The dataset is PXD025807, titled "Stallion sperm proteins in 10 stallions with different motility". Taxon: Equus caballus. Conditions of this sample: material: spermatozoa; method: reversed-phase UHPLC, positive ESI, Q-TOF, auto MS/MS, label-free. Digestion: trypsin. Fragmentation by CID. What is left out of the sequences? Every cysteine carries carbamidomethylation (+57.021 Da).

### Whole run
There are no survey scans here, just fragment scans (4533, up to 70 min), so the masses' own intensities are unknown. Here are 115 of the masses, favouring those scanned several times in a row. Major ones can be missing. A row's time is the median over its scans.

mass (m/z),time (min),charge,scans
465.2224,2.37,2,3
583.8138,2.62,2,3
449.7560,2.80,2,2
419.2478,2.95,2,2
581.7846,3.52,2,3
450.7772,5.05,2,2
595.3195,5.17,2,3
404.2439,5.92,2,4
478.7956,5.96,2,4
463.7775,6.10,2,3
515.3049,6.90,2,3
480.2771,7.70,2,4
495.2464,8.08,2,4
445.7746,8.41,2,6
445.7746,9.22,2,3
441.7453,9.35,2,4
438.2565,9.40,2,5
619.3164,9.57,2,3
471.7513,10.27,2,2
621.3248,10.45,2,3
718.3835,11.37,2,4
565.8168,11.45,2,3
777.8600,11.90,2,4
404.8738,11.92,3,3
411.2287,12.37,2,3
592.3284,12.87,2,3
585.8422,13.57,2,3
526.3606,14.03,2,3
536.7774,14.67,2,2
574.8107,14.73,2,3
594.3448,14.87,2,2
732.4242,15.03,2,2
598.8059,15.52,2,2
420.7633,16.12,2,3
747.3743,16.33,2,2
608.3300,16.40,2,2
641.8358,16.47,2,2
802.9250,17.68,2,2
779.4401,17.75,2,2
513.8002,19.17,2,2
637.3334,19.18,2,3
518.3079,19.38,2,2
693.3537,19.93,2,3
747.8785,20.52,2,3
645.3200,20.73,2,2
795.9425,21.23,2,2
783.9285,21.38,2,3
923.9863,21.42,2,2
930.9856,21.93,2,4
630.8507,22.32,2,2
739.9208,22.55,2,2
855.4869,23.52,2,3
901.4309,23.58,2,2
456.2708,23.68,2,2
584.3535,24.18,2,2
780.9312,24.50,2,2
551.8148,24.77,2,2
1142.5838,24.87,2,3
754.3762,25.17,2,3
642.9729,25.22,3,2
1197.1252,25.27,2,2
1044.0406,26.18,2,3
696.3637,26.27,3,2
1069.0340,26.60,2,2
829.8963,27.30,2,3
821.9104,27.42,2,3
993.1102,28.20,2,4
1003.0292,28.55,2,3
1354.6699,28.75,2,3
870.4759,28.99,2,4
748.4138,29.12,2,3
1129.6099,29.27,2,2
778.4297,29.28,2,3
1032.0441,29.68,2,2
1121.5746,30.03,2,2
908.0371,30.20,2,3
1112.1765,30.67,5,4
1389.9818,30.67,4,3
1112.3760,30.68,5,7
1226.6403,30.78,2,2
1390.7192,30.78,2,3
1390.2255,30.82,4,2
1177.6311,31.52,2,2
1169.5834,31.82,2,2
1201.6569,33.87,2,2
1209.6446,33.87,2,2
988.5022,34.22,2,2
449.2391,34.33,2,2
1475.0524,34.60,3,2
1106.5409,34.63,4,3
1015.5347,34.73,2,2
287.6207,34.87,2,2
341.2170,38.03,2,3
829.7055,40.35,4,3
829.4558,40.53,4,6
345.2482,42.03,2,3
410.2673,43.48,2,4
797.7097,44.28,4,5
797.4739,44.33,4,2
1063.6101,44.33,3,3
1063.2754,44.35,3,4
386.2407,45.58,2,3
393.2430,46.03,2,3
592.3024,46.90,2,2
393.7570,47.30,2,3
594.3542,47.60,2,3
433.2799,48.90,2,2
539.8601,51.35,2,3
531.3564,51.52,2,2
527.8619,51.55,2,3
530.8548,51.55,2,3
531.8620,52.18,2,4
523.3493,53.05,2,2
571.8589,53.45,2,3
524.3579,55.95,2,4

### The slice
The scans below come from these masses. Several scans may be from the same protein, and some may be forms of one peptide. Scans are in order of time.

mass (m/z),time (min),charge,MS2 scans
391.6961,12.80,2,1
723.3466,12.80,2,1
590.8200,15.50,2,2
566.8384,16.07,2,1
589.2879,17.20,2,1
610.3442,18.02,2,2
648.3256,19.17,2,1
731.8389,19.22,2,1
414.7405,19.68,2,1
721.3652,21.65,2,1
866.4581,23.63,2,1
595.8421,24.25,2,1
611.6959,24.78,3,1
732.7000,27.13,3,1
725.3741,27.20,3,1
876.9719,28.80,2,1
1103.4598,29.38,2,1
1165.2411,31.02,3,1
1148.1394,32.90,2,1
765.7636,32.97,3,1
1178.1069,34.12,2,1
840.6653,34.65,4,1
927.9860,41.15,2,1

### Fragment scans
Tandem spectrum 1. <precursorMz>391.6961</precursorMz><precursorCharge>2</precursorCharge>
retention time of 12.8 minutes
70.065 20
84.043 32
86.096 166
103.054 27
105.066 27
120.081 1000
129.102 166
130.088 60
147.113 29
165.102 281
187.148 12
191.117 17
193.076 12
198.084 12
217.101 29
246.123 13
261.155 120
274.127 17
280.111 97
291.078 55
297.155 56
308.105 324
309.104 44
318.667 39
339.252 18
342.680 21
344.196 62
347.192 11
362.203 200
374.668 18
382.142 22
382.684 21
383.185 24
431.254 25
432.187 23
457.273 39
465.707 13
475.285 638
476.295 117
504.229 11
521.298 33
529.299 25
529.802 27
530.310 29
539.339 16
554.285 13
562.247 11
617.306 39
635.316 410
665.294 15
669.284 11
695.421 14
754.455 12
Matched peaks:
86.096,immonium L/I
120.081,immonium F
129.102,y1-H2O
130.088,y1-NH3
147.113,y1
261.155,y3
280.111,a2
308.105,b2
344.196,y4-H2O
362.203,y4
383.185,precursor-NH3^2
432.187,internal CLTG
457.273,y5-H2O
475.285,y5
504.229,b4-H2O
617.306,y6-H2O
635.316,y6
Assignment: FCLTGGK (prob. 0.99)

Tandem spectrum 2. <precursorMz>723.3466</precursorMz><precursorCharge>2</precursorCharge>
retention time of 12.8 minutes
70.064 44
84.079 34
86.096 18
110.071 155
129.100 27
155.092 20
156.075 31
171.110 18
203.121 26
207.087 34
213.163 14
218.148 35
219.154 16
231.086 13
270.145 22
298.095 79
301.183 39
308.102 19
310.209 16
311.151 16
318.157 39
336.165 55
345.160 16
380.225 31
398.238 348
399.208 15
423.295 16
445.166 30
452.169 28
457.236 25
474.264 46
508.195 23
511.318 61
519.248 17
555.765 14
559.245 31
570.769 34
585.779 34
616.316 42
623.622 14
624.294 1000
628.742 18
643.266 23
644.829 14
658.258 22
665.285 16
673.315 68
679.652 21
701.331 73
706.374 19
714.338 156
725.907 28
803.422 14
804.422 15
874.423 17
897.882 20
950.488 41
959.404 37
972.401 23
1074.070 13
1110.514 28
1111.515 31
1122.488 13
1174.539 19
Matched peaks:
70.064,immonium P
86.096,immonium L/I
110.071,immonium H
129.100,y1-H2O
171.110,a2
218.148,y2
298.095,internal HC
318.157,b3-H2O
336.165,b3
445.166,internal HCF
457.236,y5-NH3
474.264,y5
555.765,y10^2
624.294,y11^2
643.266,b5
673.315,y7-NH3
714.338,precursor-H2O^2
803.422,y8
804.422,y8 M+1
950.488,y9
1110.514,y10
1111.515,y10 M+1
Assignment: TPHCFLTDQGAAK (prob. 0.99)

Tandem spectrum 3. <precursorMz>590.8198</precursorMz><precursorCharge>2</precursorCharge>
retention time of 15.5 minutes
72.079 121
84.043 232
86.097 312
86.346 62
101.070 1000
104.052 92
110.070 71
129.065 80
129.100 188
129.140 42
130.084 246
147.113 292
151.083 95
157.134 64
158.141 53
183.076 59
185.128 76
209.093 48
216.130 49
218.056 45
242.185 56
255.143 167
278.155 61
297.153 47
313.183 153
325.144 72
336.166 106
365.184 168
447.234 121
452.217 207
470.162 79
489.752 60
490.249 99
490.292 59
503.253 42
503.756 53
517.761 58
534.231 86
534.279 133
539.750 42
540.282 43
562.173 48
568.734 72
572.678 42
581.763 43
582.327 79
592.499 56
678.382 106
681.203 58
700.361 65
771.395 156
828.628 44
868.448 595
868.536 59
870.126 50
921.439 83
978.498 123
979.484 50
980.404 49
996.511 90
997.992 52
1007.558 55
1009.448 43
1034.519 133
Matched peaks:
84.043,immonium E-H2O
86.097,immonium L/I
101.070,immonium Q
129.100,y1-H2O
130.084,y1-NH3
147.113,y1
157.134,a2
185.128,b2
297.153,internal QPA
313.183,b3
489.752,y10-H2O^2
490.249,y10-NH3^2
700.361,y7
771.395,y8
868.448,y9
978.498,y10-H2O
979.484,y10-NH3
996.511,y10
1034.519,b11
Assignment: ALQPAAGEAPQK (prob. 0.90)

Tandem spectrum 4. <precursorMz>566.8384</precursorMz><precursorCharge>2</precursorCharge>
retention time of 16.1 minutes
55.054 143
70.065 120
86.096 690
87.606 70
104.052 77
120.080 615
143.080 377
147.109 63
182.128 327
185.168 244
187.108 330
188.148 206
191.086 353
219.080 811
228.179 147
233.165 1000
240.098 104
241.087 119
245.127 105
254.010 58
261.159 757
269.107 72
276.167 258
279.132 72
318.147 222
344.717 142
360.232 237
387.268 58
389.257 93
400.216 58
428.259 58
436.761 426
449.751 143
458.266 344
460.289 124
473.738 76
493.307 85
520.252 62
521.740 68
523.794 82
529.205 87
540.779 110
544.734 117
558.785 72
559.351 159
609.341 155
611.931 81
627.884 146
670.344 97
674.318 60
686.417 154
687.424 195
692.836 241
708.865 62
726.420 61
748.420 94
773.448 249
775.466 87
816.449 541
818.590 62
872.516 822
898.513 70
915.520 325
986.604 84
Matched peaks:
86.096,immonium L/I
120.080,immonium F
233.165,a2
261.159,b2
276.167,y2
389.257,b3
428.259,b4-H2O
436.761,y9^2
493.307,y10^2
559.351,y5
687.424,b7
726.420,b8-H2O
872.516,y9
Assignment: FLKGGALGITR (prob. 0.65); alternatively FIVSPSNLKK (prob. 0.10)
The evidence is split between these peptides.

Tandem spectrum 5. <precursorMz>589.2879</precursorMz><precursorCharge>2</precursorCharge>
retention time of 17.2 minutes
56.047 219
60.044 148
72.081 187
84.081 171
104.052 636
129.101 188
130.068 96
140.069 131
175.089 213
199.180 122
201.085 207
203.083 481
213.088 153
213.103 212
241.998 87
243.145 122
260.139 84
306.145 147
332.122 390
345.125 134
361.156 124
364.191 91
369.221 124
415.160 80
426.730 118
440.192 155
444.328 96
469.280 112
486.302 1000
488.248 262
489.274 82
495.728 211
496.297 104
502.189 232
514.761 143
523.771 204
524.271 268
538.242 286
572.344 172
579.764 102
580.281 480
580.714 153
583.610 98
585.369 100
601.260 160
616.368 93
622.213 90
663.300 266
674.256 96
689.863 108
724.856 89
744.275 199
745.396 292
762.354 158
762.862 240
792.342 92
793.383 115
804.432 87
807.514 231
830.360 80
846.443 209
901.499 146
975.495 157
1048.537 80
Matched peaks:
72.081,immonium V
104.052,immonium M
175.089,a2
201.085,internal AE
203.083,b2
332.122,b3
415.160,b4-H2O
469.280,y4-NH3
486.302,y4
488.248,y8^2
514.761,y9-H2O^2
523.771,y9^2
580.281,precursor-H2O^2
585.369,y5
674.256,b6-H2O
745.396,y6
846.443,y7
975.495,y8
Assignment: MAETCVPTLR (prob. 0.99)

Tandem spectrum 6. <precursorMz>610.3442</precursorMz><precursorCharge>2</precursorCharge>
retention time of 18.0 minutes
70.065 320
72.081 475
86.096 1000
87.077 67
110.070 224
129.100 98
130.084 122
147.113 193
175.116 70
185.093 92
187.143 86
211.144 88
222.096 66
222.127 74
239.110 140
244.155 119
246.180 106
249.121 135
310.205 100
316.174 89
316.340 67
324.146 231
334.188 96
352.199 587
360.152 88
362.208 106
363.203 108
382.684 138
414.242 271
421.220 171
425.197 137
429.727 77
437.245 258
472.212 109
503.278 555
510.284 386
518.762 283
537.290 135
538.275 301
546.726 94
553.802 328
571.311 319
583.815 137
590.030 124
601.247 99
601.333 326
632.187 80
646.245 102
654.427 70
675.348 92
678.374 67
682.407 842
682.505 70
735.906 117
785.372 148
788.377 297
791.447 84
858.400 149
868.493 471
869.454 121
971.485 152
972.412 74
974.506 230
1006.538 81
Matched peaks:
70.065,immonium P
72.081,immonium V
86.096,immonium L/I
110.070,immonium H
129.100,y1-H2O
130.084,y1-NH3
147.113,y1
187.143,a2
211.144,internal PI
246.180,y2
324.146,internal HW
334.188,b3-H2O
352.199,b3
382.684,b6^2
503.278,y8^2
510.284,a4
537.290,b9^2
538.275,b4
553.802,y9^2
601.333,precursor-H2O^2
682.407,y6
868.493,y7
974.506,b8
Assignment: ITHWPEPIVK (prob. 0.99)

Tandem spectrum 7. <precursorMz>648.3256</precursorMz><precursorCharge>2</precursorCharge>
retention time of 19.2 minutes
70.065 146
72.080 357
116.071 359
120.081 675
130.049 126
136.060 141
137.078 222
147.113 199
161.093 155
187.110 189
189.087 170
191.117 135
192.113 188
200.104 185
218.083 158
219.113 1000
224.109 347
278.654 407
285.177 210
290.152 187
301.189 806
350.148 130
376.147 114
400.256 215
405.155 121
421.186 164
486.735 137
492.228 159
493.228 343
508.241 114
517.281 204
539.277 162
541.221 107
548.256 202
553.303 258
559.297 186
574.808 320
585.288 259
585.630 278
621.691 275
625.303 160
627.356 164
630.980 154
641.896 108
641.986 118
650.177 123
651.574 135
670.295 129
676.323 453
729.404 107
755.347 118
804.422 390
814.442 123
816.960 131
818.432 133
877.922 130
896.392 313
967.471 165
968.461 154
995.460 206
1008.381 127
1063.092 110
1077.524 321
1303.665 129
Matched peaks:
70.065,immonium P
72.080,immonium V
120.081,immonium F
147.113,y1
187.110,y2-NH3
191.117,a2
219.113,b2
290.152,b3
301.189,y3
400.256,y4
492.228,b5
539.277,y11^2
729.404,y7-H2O
804.422,y8
896.392,b9
967.471,a10
995.460,b10
1077.524,y11
Assignment: FAAAMGVPEVPGK, carrying a sodium ion in place of a proton (+21.982 Da) at an undetermined site (prob. 0.90)

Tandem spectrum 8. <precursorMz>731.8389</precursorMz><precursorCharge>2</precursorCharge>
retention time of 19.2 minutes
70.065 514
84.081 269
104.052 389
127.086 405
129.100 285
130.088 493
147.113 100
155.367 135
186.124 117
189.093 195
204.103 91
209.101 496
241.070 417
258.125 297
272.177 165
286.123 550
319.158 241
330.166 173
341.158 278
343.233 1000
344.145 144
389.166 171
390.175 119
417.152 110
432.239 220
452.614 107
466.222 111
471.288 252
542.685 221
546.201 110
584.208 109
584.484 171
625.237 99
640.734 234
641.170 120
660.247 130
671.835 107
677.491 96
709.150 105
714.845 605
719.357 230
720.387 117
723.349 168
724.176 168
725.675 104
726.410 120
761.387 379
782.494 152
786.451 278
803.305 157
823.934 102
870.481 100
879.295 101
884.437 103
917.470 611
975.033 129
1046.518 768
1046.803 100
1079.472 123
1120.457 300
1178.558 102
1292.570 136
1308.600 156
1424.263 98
Matched peaks:
70.065,immonium P
84.081,immonium K-NH3
104.052,immonium M
127.086,a2
129.100,y1-H2O
130.088,y1-NH3
147.113,y1
258.125,a3
286.123,b3
343.233,y3
471.288,y4
546.201,b5
786.451,y7
879.295,b8
917.470,y8
1046.518,y9
1120.457,b10
1308.600,y11
Assignment: GPMMEMN(+0.98)SIQPVK (prob. 0.90)

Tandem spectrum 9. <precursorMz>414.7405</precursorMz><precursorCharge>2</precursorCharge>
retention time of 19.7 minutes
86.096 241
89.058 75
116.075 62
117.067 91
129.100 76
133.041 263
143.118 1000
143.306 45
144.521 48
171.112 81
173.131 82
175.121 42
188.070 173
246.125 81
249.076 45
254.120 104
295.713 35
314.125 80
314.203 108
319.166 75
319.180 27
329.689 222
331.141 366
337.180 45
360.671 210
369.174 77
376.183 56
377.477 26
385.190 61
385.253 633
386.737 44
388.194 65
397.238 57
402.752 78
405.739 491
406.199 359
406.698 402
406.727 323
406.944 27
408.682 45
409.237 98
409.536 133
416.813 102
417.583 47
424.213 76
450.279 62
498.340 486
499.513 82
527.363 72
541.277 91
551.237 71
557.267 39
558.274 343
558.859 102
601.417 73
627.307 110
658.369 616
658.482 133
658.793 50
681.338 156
Matched peaks:
86.096,immonium L/I
133.041,immonium C(cam)
143.118,a2
171.112,b2
175.121,y1
329.689,y5^2
331.141,b3
385.253,y3
405.739,precursor-H2O^2
498.340,y4
541.277,b5
658.369,y5
Assignment: GICLPIR (prob. 0.85)

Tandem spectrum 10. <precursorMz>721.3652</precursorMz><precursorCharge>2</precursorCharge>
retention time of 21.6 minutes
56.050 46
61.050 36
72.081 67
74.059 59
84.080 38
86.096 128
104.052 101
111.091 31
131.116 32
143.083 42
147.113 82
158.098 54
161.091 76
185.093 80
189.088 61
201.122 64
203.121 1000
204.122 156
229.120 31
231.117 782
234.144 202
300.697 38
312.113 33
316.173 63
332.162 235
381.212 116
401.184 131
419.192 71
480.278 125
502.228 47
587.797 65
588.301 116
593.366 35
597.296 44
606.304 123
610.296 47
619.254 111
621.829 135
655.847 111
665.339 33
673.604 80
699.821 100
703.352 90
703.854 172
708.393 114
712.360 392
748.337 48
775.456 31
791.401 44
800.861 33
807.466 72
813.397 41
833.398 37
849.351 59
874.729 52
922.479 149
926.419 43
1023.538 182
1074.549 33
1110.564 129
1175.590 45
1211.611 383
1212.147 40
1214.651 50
Matched peaks:
72.081,immonium V
74.059,immonium T
84.080,immonium K-NH3
86.096,immonium L/I
104.052,immonium M
147.113,y1
161.091,internal TS-CO
189.088,internal TS
201.122,internal VT
203.121,a2
204.122,a2 M+1
229.120,internal DI
231.117,b2
234.144,y2
332.162,b3
381.212,y3
401.184,b4-H2O
419.192,b4
480.278,y4
502.228,b5-H2O
593.366,y5
597.296,y11-H2O^2
606.304,y11^2
655.847,y12^2
708.393,y6
712.360,precursor-H2O^2
807.466,y7
849.351,b8
922.479,y8
1023.538,y9
1110.564,y10
1211.611,y11
Assignment: MVTSTDVDIVFSK (prob. 0.99)

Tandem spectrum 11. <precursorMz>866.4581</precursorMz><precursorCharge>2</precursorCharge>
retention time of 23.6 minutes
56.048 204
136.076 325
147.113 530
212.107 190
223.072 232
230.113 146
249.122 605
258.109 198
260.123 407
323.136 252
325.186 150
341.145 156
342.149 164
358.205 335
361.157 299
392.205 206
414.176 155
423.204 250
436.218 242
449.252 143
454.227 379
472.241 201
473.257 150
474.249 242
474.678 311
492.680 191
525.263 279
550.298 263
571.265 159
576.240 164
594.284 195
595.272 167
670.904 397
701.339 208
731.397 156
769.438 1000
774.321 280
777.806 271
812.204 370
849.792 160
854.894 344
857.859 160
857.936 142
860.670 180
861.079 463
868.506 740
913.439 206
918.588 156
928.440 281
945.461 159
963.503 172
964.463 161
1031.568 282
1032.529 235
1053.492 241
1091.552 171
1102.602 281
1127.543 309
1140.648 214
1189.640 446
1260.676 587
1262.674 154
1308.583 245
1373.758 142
Matched peaks:
136.076,immonium Y
230.113,a2
258.109,b2
341.145,b3-H2O
454.227,b4-H2O
472.241,b4
474.249,y4
525.263,b5-H2O
701.339,b7
769.438,y7
857.936,precursor-NH3^2
868.506,y8
945.461,b9-H2O
1031.568,y9
1102.602,y10
1189.640,y11
1260.676,y12
1373.758,y13
Assignment: EQTLASAYVPVVMAPR (prob. 0.99)

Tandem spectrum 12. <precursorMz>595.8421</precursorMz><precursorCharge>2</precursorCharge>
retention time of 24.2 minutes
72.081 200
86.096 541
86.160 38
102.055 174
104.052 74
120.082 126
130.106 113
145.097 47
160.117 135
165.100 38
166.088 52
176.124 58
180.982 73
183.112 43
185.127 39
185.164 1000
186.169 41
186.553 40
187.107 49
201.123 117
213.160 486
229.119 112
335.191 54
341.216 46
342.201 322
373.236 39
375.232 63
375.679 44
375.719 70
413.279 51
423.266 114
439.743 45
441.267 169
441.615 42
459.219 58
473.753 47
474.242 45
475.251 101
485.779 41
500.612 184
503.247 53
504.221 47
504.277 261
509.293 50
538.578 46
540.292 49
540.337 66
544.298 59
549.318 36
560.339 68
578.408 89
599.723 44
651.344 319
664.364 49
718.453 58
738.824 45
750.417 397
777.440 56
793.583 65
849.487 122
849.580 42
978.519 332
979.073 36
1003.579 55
Matched peaks:
72.081,immonium V
86.096,immonium L/I
102.055,immonium E
120.082,immonium F
183.112,internal SL-H2O
185.164,a2
186.169,a2 M+1
201.123,internal SL
213.160,b2
229.119,internal VE
342.201,b3
375.232,y3
423.266,b4-H2O
441.267,b4
475.251,internal EVVF
504.277,y4
540.337,b5
651.344,y5
750.417,y6
849.487,y7
978.519,y8
Assignment: LVEVVFESLR (prob. 0.99)

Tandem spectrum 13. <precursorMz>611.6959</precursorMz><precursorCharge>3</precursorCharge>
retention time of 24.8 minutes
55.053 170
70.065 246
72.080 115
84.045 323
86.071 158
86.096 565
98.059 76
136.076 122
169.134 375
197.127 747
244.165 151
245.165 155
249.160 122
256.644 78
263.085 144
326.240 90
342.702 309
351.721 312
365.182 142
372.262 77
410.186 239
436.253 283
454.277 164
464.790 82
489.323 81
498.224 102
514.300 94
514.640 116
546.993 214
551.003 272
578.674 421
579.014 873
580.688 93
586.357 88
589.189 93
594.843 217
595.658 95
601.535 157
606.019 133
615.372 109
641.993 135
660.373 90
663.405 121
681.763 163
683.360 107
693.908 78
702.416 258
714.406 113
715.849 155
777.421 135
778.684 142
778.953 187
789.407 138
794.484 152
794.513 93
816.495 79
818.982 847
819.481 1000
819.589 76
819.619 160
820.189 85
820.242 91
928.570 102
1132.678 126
Matched peaks:
70.065,immonium P
72.080,immonium V
84.045,immonium E-H2O
86.096,immonium L/I
169.134,a2
197.127,b2
244.165,y2
342.702,y7-H2O^2
372.262,y3
436.253,internal PPLQ
464.790,y9^2
578.674,y16^3
606.019,precursor-NH3^3
615.372,y6
702.416,y7
818.982,y15^2
819.481,y15^2 M+1
928.570,y9
Assignment: VPPLQQLEILSSVGKPK (prob. 0.90)

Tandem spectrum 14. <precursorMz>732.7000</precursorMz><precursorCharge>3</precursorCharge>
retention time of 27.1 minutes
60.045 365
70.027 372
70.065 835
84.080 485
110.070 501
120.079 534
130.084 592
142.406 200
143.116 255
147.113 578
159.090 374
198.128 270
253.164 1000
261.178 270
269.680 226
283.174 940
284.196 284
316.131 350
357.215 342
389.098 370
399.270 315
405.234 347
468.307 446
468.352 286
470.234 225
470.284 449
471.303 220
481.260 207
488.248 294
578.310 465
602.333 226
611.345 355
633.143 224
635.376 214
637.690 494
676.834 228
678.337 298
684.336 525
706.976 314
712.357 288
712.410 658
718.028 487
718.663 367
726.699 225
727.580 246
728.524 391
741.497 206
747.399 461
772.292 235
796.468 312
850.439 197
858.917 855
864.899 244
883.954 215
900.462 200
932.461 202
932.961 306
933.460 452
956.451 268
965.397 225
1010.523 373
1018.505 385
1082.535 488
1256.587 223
Matched peaks:
60.045,immonium S
70.065,immonium P
84.080,immonium K-NH3
120.079,immonium F
130.084,y1-NH3
147.113,y1
159.090,immonium W
253.164,b2-NH3
283.174,b5^2
316.131,internal PMS
405.234,b7^2
712.410,b6
726.699,precursor-H2O^3
858.917,b16^2
864.899,y15^2
932.461,b17^2
932.961,b17^2 M+1
933.460,b17^2 M+2
1010.523,b9-NH3
1082.535,y9
1256.587,y11
Assignment: LRPTPFPMSSPSPALDFWK with a sodium ion in place of a proton (+21.982 Da) (unlocalised) (prob. 0.90)

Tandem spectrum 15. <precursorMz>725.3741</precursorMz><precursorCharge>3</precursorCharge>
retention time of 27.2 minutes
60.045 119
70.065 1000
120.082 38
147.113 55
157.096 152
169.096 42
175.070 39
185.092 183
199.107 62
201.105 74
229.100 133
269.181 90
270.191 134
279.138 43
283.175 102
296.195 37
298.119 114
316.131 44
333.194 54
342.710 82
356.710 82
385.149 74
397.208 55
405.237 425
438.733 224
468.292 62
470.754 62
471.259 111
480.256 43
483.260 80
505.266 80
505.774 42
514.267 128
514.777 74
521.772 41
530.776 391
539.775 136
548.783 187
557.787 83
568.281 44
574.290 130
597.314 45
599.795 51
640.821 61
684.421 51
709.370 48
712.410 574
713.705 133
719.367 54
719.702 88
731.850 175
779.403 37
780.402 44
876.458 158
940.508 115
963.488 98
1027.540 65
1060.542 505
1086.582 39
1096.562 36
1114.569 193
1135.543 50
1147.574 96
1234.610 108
Relative to scan 14, the neutral mass is about 21.98 Da lighter. Shared peaks include that scan's b5^2, b6, b7^2 and y1. Shifted by that mass: that scan's y9 to 1060.542, y11 to 1234.610.
Matched peaks:
60.045,immonium S
70.065,immonium P
120.082,immonium F
147.113,y1
157.096,internal SP-CO
169.096,internal PA
175.070,internal SS
185.092,internal SP
199.107,internal PT
201.105,internal PM-CO
229.100,internal PM
270.191,b2
283.175,b5^2
298.119,internal PMS-H2O
316.131,internal PMS
333.194,y2
356.710,b6^2
397.208,internal PALD
405.237,b7^2
438.733,y7^2
468.292,b4
470.754,b8^2
480.256,y3
505.266,b9-H2O^2
514.267,b9^2
521.772,y9-H2O^2
530.776,y9^2
548.783,b10-H2O^2
557.787,b10^2
574.290,y10^2
597.314,b11-H2O^2
640.821,b12-H2O^2
684.421,a6
712.410,b6
719.367,precursor-H2O^3
719.702,precursor-NH3^3
731.850,y13^2
779.403,y6
876.458,y7
940.508,b8
963.488,y8
1027.540,b9
1060.542,y9
1096.562,b10-H2O
1114.569,b10
1147.574,y10
1234.610,y11
Assignment: LRPTPFPMSSPSPALDFWK (prob. 0.99)

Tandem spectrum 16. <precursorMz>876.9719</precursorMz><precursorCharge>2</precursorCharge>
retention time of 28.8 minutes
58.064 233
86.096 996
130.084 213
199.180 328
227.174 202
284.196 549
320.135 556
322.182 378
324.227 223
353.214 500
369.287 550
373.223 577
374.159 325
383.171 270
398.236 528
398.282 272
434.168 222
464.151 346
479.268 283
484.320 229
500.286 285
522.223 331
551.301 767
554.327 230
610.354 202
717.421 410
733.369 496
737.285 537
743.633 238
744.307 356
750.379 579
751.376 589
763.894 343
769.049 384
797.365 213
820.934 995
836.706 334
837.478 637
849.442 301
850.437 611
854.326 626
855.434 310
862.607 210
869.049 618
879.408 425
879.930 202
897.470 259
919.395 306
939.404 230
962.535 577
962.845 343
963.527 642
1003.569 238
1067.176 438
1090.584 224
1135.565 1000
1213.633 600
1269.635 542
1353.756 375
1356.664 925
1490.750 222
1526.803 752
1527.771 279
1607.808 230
Matched peaks:
86.096,immonium L/I
199.180,a2
227.174,b2
284.196,b3
322.182,y2
484.320,b5
610.354,b7-H2O
750.379,y6
763.894,y14^2
849.442,y7
962.535,y8
1003.569,b10
1269.635,y11
1356.664,y12
1526.803,y14
Assignment: ILGLSGSYLVAEVEFR (prob. 0.90)

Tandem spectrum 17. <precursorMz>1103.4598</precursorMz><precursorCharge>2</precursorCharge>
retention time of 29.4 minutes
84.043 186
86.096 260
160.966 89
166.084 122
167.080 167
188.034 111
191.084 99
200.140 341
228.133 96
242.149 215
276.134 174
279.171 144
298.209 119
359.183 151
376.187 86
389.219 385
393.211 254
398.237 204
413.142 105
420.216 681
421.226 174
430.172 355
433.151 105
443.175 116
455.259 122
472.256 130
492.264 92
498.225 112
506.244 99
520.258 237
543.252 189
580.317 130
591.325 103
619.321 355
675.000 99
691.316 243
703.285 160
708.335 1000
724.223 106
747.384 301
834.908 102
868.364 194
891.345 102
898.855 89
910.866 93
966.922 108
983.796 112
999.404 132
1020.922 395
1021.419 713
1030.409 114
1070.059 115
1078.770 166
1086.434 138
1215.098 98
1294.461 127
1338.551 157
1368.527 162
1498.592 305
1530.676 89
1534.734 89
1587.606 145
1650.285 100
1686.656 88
Matched peaks:
84.043,immonium E-H2O
86.096,immonium L/I
166.084,y1
242.149,b2
279.171,y2
376.187,y3-NH3
389.219,b3
393.211,y3
430.172,internal PSMN
492.264,a4
506.244,y4-H2O
520.258,b4
591.325,a5
619.321,b5
691.316,y6-NH3
708.335,y6
747.384,b6
868.364,y7
999.404,y8
1338.551,b11
1498.592,b12
1587.606,y13
1686.656,y14
Assignment: LQFMVQGCENMCPSMNLF (prob. 0.99)

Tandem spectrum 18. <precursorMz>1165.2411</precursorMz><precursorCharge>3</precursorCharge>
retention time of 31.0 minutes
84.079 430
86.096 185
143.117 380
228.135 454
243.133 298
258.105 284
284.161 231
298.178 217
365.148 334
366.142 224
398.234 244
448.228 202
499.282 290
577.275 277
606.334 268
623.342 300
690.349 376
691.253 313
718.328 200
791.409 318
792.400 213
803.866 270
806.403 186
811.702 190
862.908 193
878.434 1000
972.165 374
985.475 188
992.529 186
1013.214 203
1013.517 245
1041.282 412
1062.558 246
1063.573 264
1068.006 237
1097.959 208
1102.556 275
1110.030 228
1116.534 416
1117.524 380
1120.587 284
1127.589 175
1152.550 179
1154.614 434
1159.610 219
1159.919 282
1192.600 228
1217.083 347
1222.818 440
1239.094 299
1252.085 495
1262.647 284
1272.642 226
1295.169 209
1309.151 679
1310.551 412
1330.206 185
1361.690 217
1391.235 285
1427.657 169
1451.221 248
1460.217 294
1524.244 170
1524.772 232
Matched peaks:
84.079,immonium K-NH3
86.096,immonium L/I
448.228,y3
577.275,y4
690.349,y5
691.253,b6-H2O
791.409,y6
862.908,b15-NH3^2
878.434,y7
985.475,b17^2
1062.558,y9
1116.534,b19^2
1154.614,y20^2
1252.085,b22^2
1262.647,y11
1272.642,y22^2
1361.690,y12
1427.657,b12
1524.772,y13
Assignment: SEEYAEQLHVQLADKDLYVAEALSTLESWR (prob. 0.90)

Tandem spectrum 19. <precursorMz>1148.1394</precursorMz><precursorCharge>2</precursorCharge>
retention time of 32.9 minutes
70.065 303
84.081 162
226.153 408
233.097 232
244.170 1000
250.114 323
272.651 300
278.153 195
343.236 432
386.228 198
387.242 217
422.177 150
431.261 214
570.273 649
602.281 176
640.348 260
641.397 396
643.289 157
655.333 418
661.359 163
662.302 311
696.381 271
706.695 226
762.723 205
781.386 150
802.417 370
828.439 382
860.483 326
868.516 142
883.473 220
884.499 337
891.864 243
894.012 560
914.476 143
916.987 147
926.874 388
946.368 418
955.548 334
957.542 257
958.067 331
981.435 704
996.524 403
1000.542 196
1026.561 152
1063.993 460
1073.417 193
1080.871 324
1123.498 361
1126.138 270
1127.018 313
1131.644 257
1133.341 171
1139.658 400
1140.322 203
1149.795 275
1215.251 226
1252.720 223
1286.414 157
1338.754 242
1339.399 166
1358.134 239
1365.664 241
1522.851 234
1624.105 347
Matched peaks:
70.065,immonium P
84.081,immonium K-NH3
226.153,y2-H2O
244.170,y2
431.261,b4
641.397,y6
661.359,y12-NH3^2
696.381,y13-H2O^2
868.516,y8
883.473,y16^2
955.548,y9
957.542,b9
1026.561,b19^2
1338.754,y12
1522.851,y14
Assignment: LIGFVDQLAVHFSQVGNLIPK (prob. 0.90)

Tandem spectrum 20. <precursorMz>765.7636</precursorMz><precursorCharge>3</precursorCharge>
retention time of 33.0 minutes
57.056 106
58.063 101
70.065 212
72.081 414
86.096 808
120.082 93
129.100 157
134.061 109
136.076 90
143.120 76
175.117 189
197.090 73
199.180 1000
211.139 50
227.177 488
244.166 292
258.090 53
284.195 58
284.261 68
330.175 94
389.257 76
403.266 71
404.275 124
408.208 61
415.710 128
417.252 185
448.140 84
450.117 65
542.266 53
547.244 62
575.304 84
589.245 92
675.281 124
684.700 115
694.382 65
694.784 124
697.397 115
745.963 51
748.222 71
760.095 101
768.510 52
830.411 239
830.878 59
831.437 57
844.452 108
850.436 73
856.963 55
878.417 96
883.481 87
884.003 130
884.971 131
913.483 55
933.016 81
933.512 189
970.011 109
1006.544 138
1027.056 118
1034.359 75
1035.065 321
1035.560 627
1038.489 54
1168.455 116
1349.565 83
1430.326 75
Matched peaks:
70.065,immonium P
72.081,immonium V
86.096,immonium L/I
120.082,immonium F
129.100,y1-H2O
199.180,a2
227.177,b2
244.166,y2
284.195,b3
417.252,internal IGFV
760.095,precursor-NH3^3
883.481,y16^2
913.483,b17^2
933.016,y17^2
970.011,b18^2
1006.544,y18^2
1035.065,y19^2
1035.560,y19^2 M+1
Assignment: LIGFVDQLAVHFSQVGNLIPK (prob. 0.90)

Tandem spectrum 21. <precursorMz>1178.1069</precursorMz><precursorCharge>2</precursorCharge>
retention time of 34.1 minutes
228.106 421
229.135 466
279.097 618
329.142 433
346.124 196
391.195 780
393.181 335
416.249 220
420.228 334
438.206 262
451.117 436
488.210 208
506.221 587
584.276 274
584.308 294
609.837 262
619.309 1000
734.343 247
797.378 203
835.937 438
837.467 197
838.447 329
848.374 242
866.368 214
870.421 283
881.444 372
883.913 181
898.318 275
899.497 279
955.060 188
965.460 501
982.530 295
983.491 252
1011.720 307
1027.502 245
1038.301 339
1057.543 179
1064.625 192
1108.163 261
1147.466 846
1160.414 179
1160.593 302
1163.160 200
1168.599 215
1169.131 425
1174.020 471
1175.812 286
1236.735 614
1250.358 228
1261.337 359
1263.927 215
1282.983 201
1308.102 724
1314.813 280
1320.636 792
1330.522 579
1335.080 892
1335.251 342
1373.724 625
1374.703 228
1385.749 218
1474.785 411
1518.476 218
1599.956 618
Matched peaks:
279.097,b2
391.195,internal YLN
420.228,y3
488.210,b4-H2O
506.221,b4
619.309,b5
881.444,b7
965.460,b8-NH3
982.530,y17^2
1373.724,y12
1474.785,y13
Assignment: DYLNLYVTPTLLEGLTELCK (prob. 0.90)

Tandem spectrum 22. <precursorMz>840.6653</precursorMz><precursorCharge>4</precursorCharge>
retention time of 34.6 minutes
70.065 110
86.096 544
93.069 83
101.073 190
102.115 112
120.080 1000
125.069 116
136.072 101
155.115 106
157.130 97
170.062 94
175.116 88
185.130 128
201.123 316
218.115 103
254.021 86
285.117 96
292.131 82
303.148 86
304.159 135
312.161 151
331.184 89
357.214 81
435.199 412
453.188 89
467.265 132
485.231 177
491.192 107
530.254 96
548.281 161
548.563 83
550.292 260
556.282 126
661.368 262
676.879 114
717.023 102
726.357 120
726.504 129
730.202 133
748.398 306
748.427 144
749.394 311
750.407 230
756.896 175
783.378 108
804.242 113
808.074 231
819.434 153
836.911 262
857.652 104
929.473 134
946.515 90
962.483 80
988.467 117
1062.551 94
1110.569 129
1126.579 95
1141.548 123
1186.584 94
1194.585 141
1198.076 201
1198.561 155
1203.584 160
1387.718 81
Matched peaks:
86.096,immonium L/I
120.080,immonium F
157.130,a2
175.116,y1
185.130,b2
304.159,y2
331.184,y5^2
435.199,y3
548.281,y4
661.368,y5
748.398,y6
819.434,y7
1110.569,y10
1194.585,y23^2
Assignment: LADLCTGLQGFLIFHSFGGGTGSGFASLLMER (prob. 0.90)

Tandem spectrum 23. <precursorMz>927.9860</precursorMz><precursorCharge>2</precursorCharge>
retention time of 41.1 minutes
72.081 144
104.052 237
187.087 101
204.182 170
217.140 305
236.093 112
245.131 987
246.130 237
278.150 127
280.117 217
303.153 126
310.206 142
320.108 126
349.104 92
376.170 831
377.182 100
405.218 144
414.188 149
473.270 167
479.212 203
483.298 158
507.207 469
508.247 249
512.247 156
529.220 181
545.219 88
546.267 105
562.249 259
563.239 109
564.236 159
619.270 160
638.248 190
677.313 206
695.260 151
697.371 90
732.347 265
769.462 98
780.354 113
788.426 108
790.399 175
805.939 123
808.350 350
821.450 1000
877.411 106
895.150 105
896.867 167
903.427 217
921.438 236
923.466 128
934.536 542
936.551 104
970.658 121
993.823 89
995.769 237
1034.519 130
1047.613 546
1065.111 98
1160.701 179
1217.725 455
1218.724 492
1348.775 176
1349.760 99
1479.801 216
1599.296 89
Matched peaks:
72.081,immonium V
104.052,immonium M
217.140,a2
245.131,b2
278.150,y2
320.108,internal MMG
376.170,b3
473.270,internal PLVY
479.212,a4
507.207,b4
512.247,y4
638.248,b5
695.260,b6
780.354,a7
805.939,y14^2
808.350,b7
821.450,y7
903.427,b8-H2O
921.438,b8
934.536,y8
1034.519,b9
1047.613,y9
1160.701,y10
1217.725,y11
1218.724,y11 M+1
1348.775,y12
1479.801,y13
Assignment: MLMMMGLLLPLVYAMK (prob. 0.99)

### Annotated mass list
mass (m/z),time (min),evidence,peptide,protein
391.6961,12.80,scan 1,FCLTGGK,NT5C1B
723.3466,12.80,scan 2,TPHCFLTDQGAAK,ASRGL1
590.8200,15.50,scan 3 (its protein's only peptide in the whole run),ALQPAAGEAPQK,PRAM1 (rests on one peptide)
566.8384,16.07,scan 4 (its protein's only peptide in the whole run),FLKGGALGITR (uncertain),"OSGIN2, if the peptide is right (rests on one peptide)"
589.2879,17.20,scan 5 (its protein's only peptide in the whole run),MAETCVPTLR,UMOD (rests on one peptide)
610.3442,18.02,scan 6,ITHWPEPIVK,PEBP4
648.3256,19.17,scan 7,FAAAMGVPEVPGK + a sodium ion in place of a proton (+21.982 Da) (site open),ASRGL1
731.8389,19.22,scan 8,GPMMEMN(+0.98)SIQPVK,SLC2A3
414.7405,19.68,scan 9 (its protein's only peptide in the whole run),GICLPIR,Beta/alpha-defensin C-terminal domain-containing protein (F6V4F0) (rests on one peptide)
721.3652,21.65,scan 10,MVTSTDVDIVFSK,TPPP2
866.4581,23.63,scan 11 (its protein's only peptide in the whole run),EQTLASAYVPVVMAPR,Uncharacterized protein (F6W658) (rests on one peptide)
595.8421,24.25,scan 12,LVEVVFESLR,Actin like 9 (A0A3Q2HAZ2)
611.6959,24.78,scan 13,VPPLQQLEILSSVGKPK,CCDC27
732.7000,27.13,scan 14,"LRPTPFPMSSPSPALDFWK and a sodium ion in place of a proton (+21.982 Da), position not fixed by the fragments",Chromosome 5 C1orf56 homolog (A0A9L0SLJ4)
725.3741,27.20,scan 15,LRPTPFPMSSPSPALDFWK,Chromosome 5 C1orf56 homolog (A0A9L0SLJ4)
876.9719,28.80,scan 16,ILGLSGSYLVAEVEFR,RSPH6A
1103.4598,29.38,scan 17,LQFMVQGCENMCPSMNLF,ACRV1
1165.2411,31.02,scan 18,SEEYAEQLHVQLADKDLYVAEALSTLESWR,ODF2
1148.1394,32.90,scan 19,LIGFVDQLAVHFSQVGNLIPK,DNAI1
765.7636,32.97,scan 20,LIGFVDQLAVHFSQVGNLIPK,DNAI1
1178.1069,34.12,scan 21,DYLNLYVTPTLLEGLTELCK,NME5
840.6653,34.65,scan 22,LADLCTGLQGFLIFHSFGGGTGSGFASLLMER,Tubulin alpha chain (A0A3Q2HH45)
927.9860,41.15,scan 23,MLMMMGLLLPLVYAMK,CYC1

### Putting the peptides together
- Scans 2 and 7: 2 peptides of Isoaspartyl peptidase/L-asparaginase (ASRGL1, F6R089). These scans cover residues 112-137 of its 308 residues.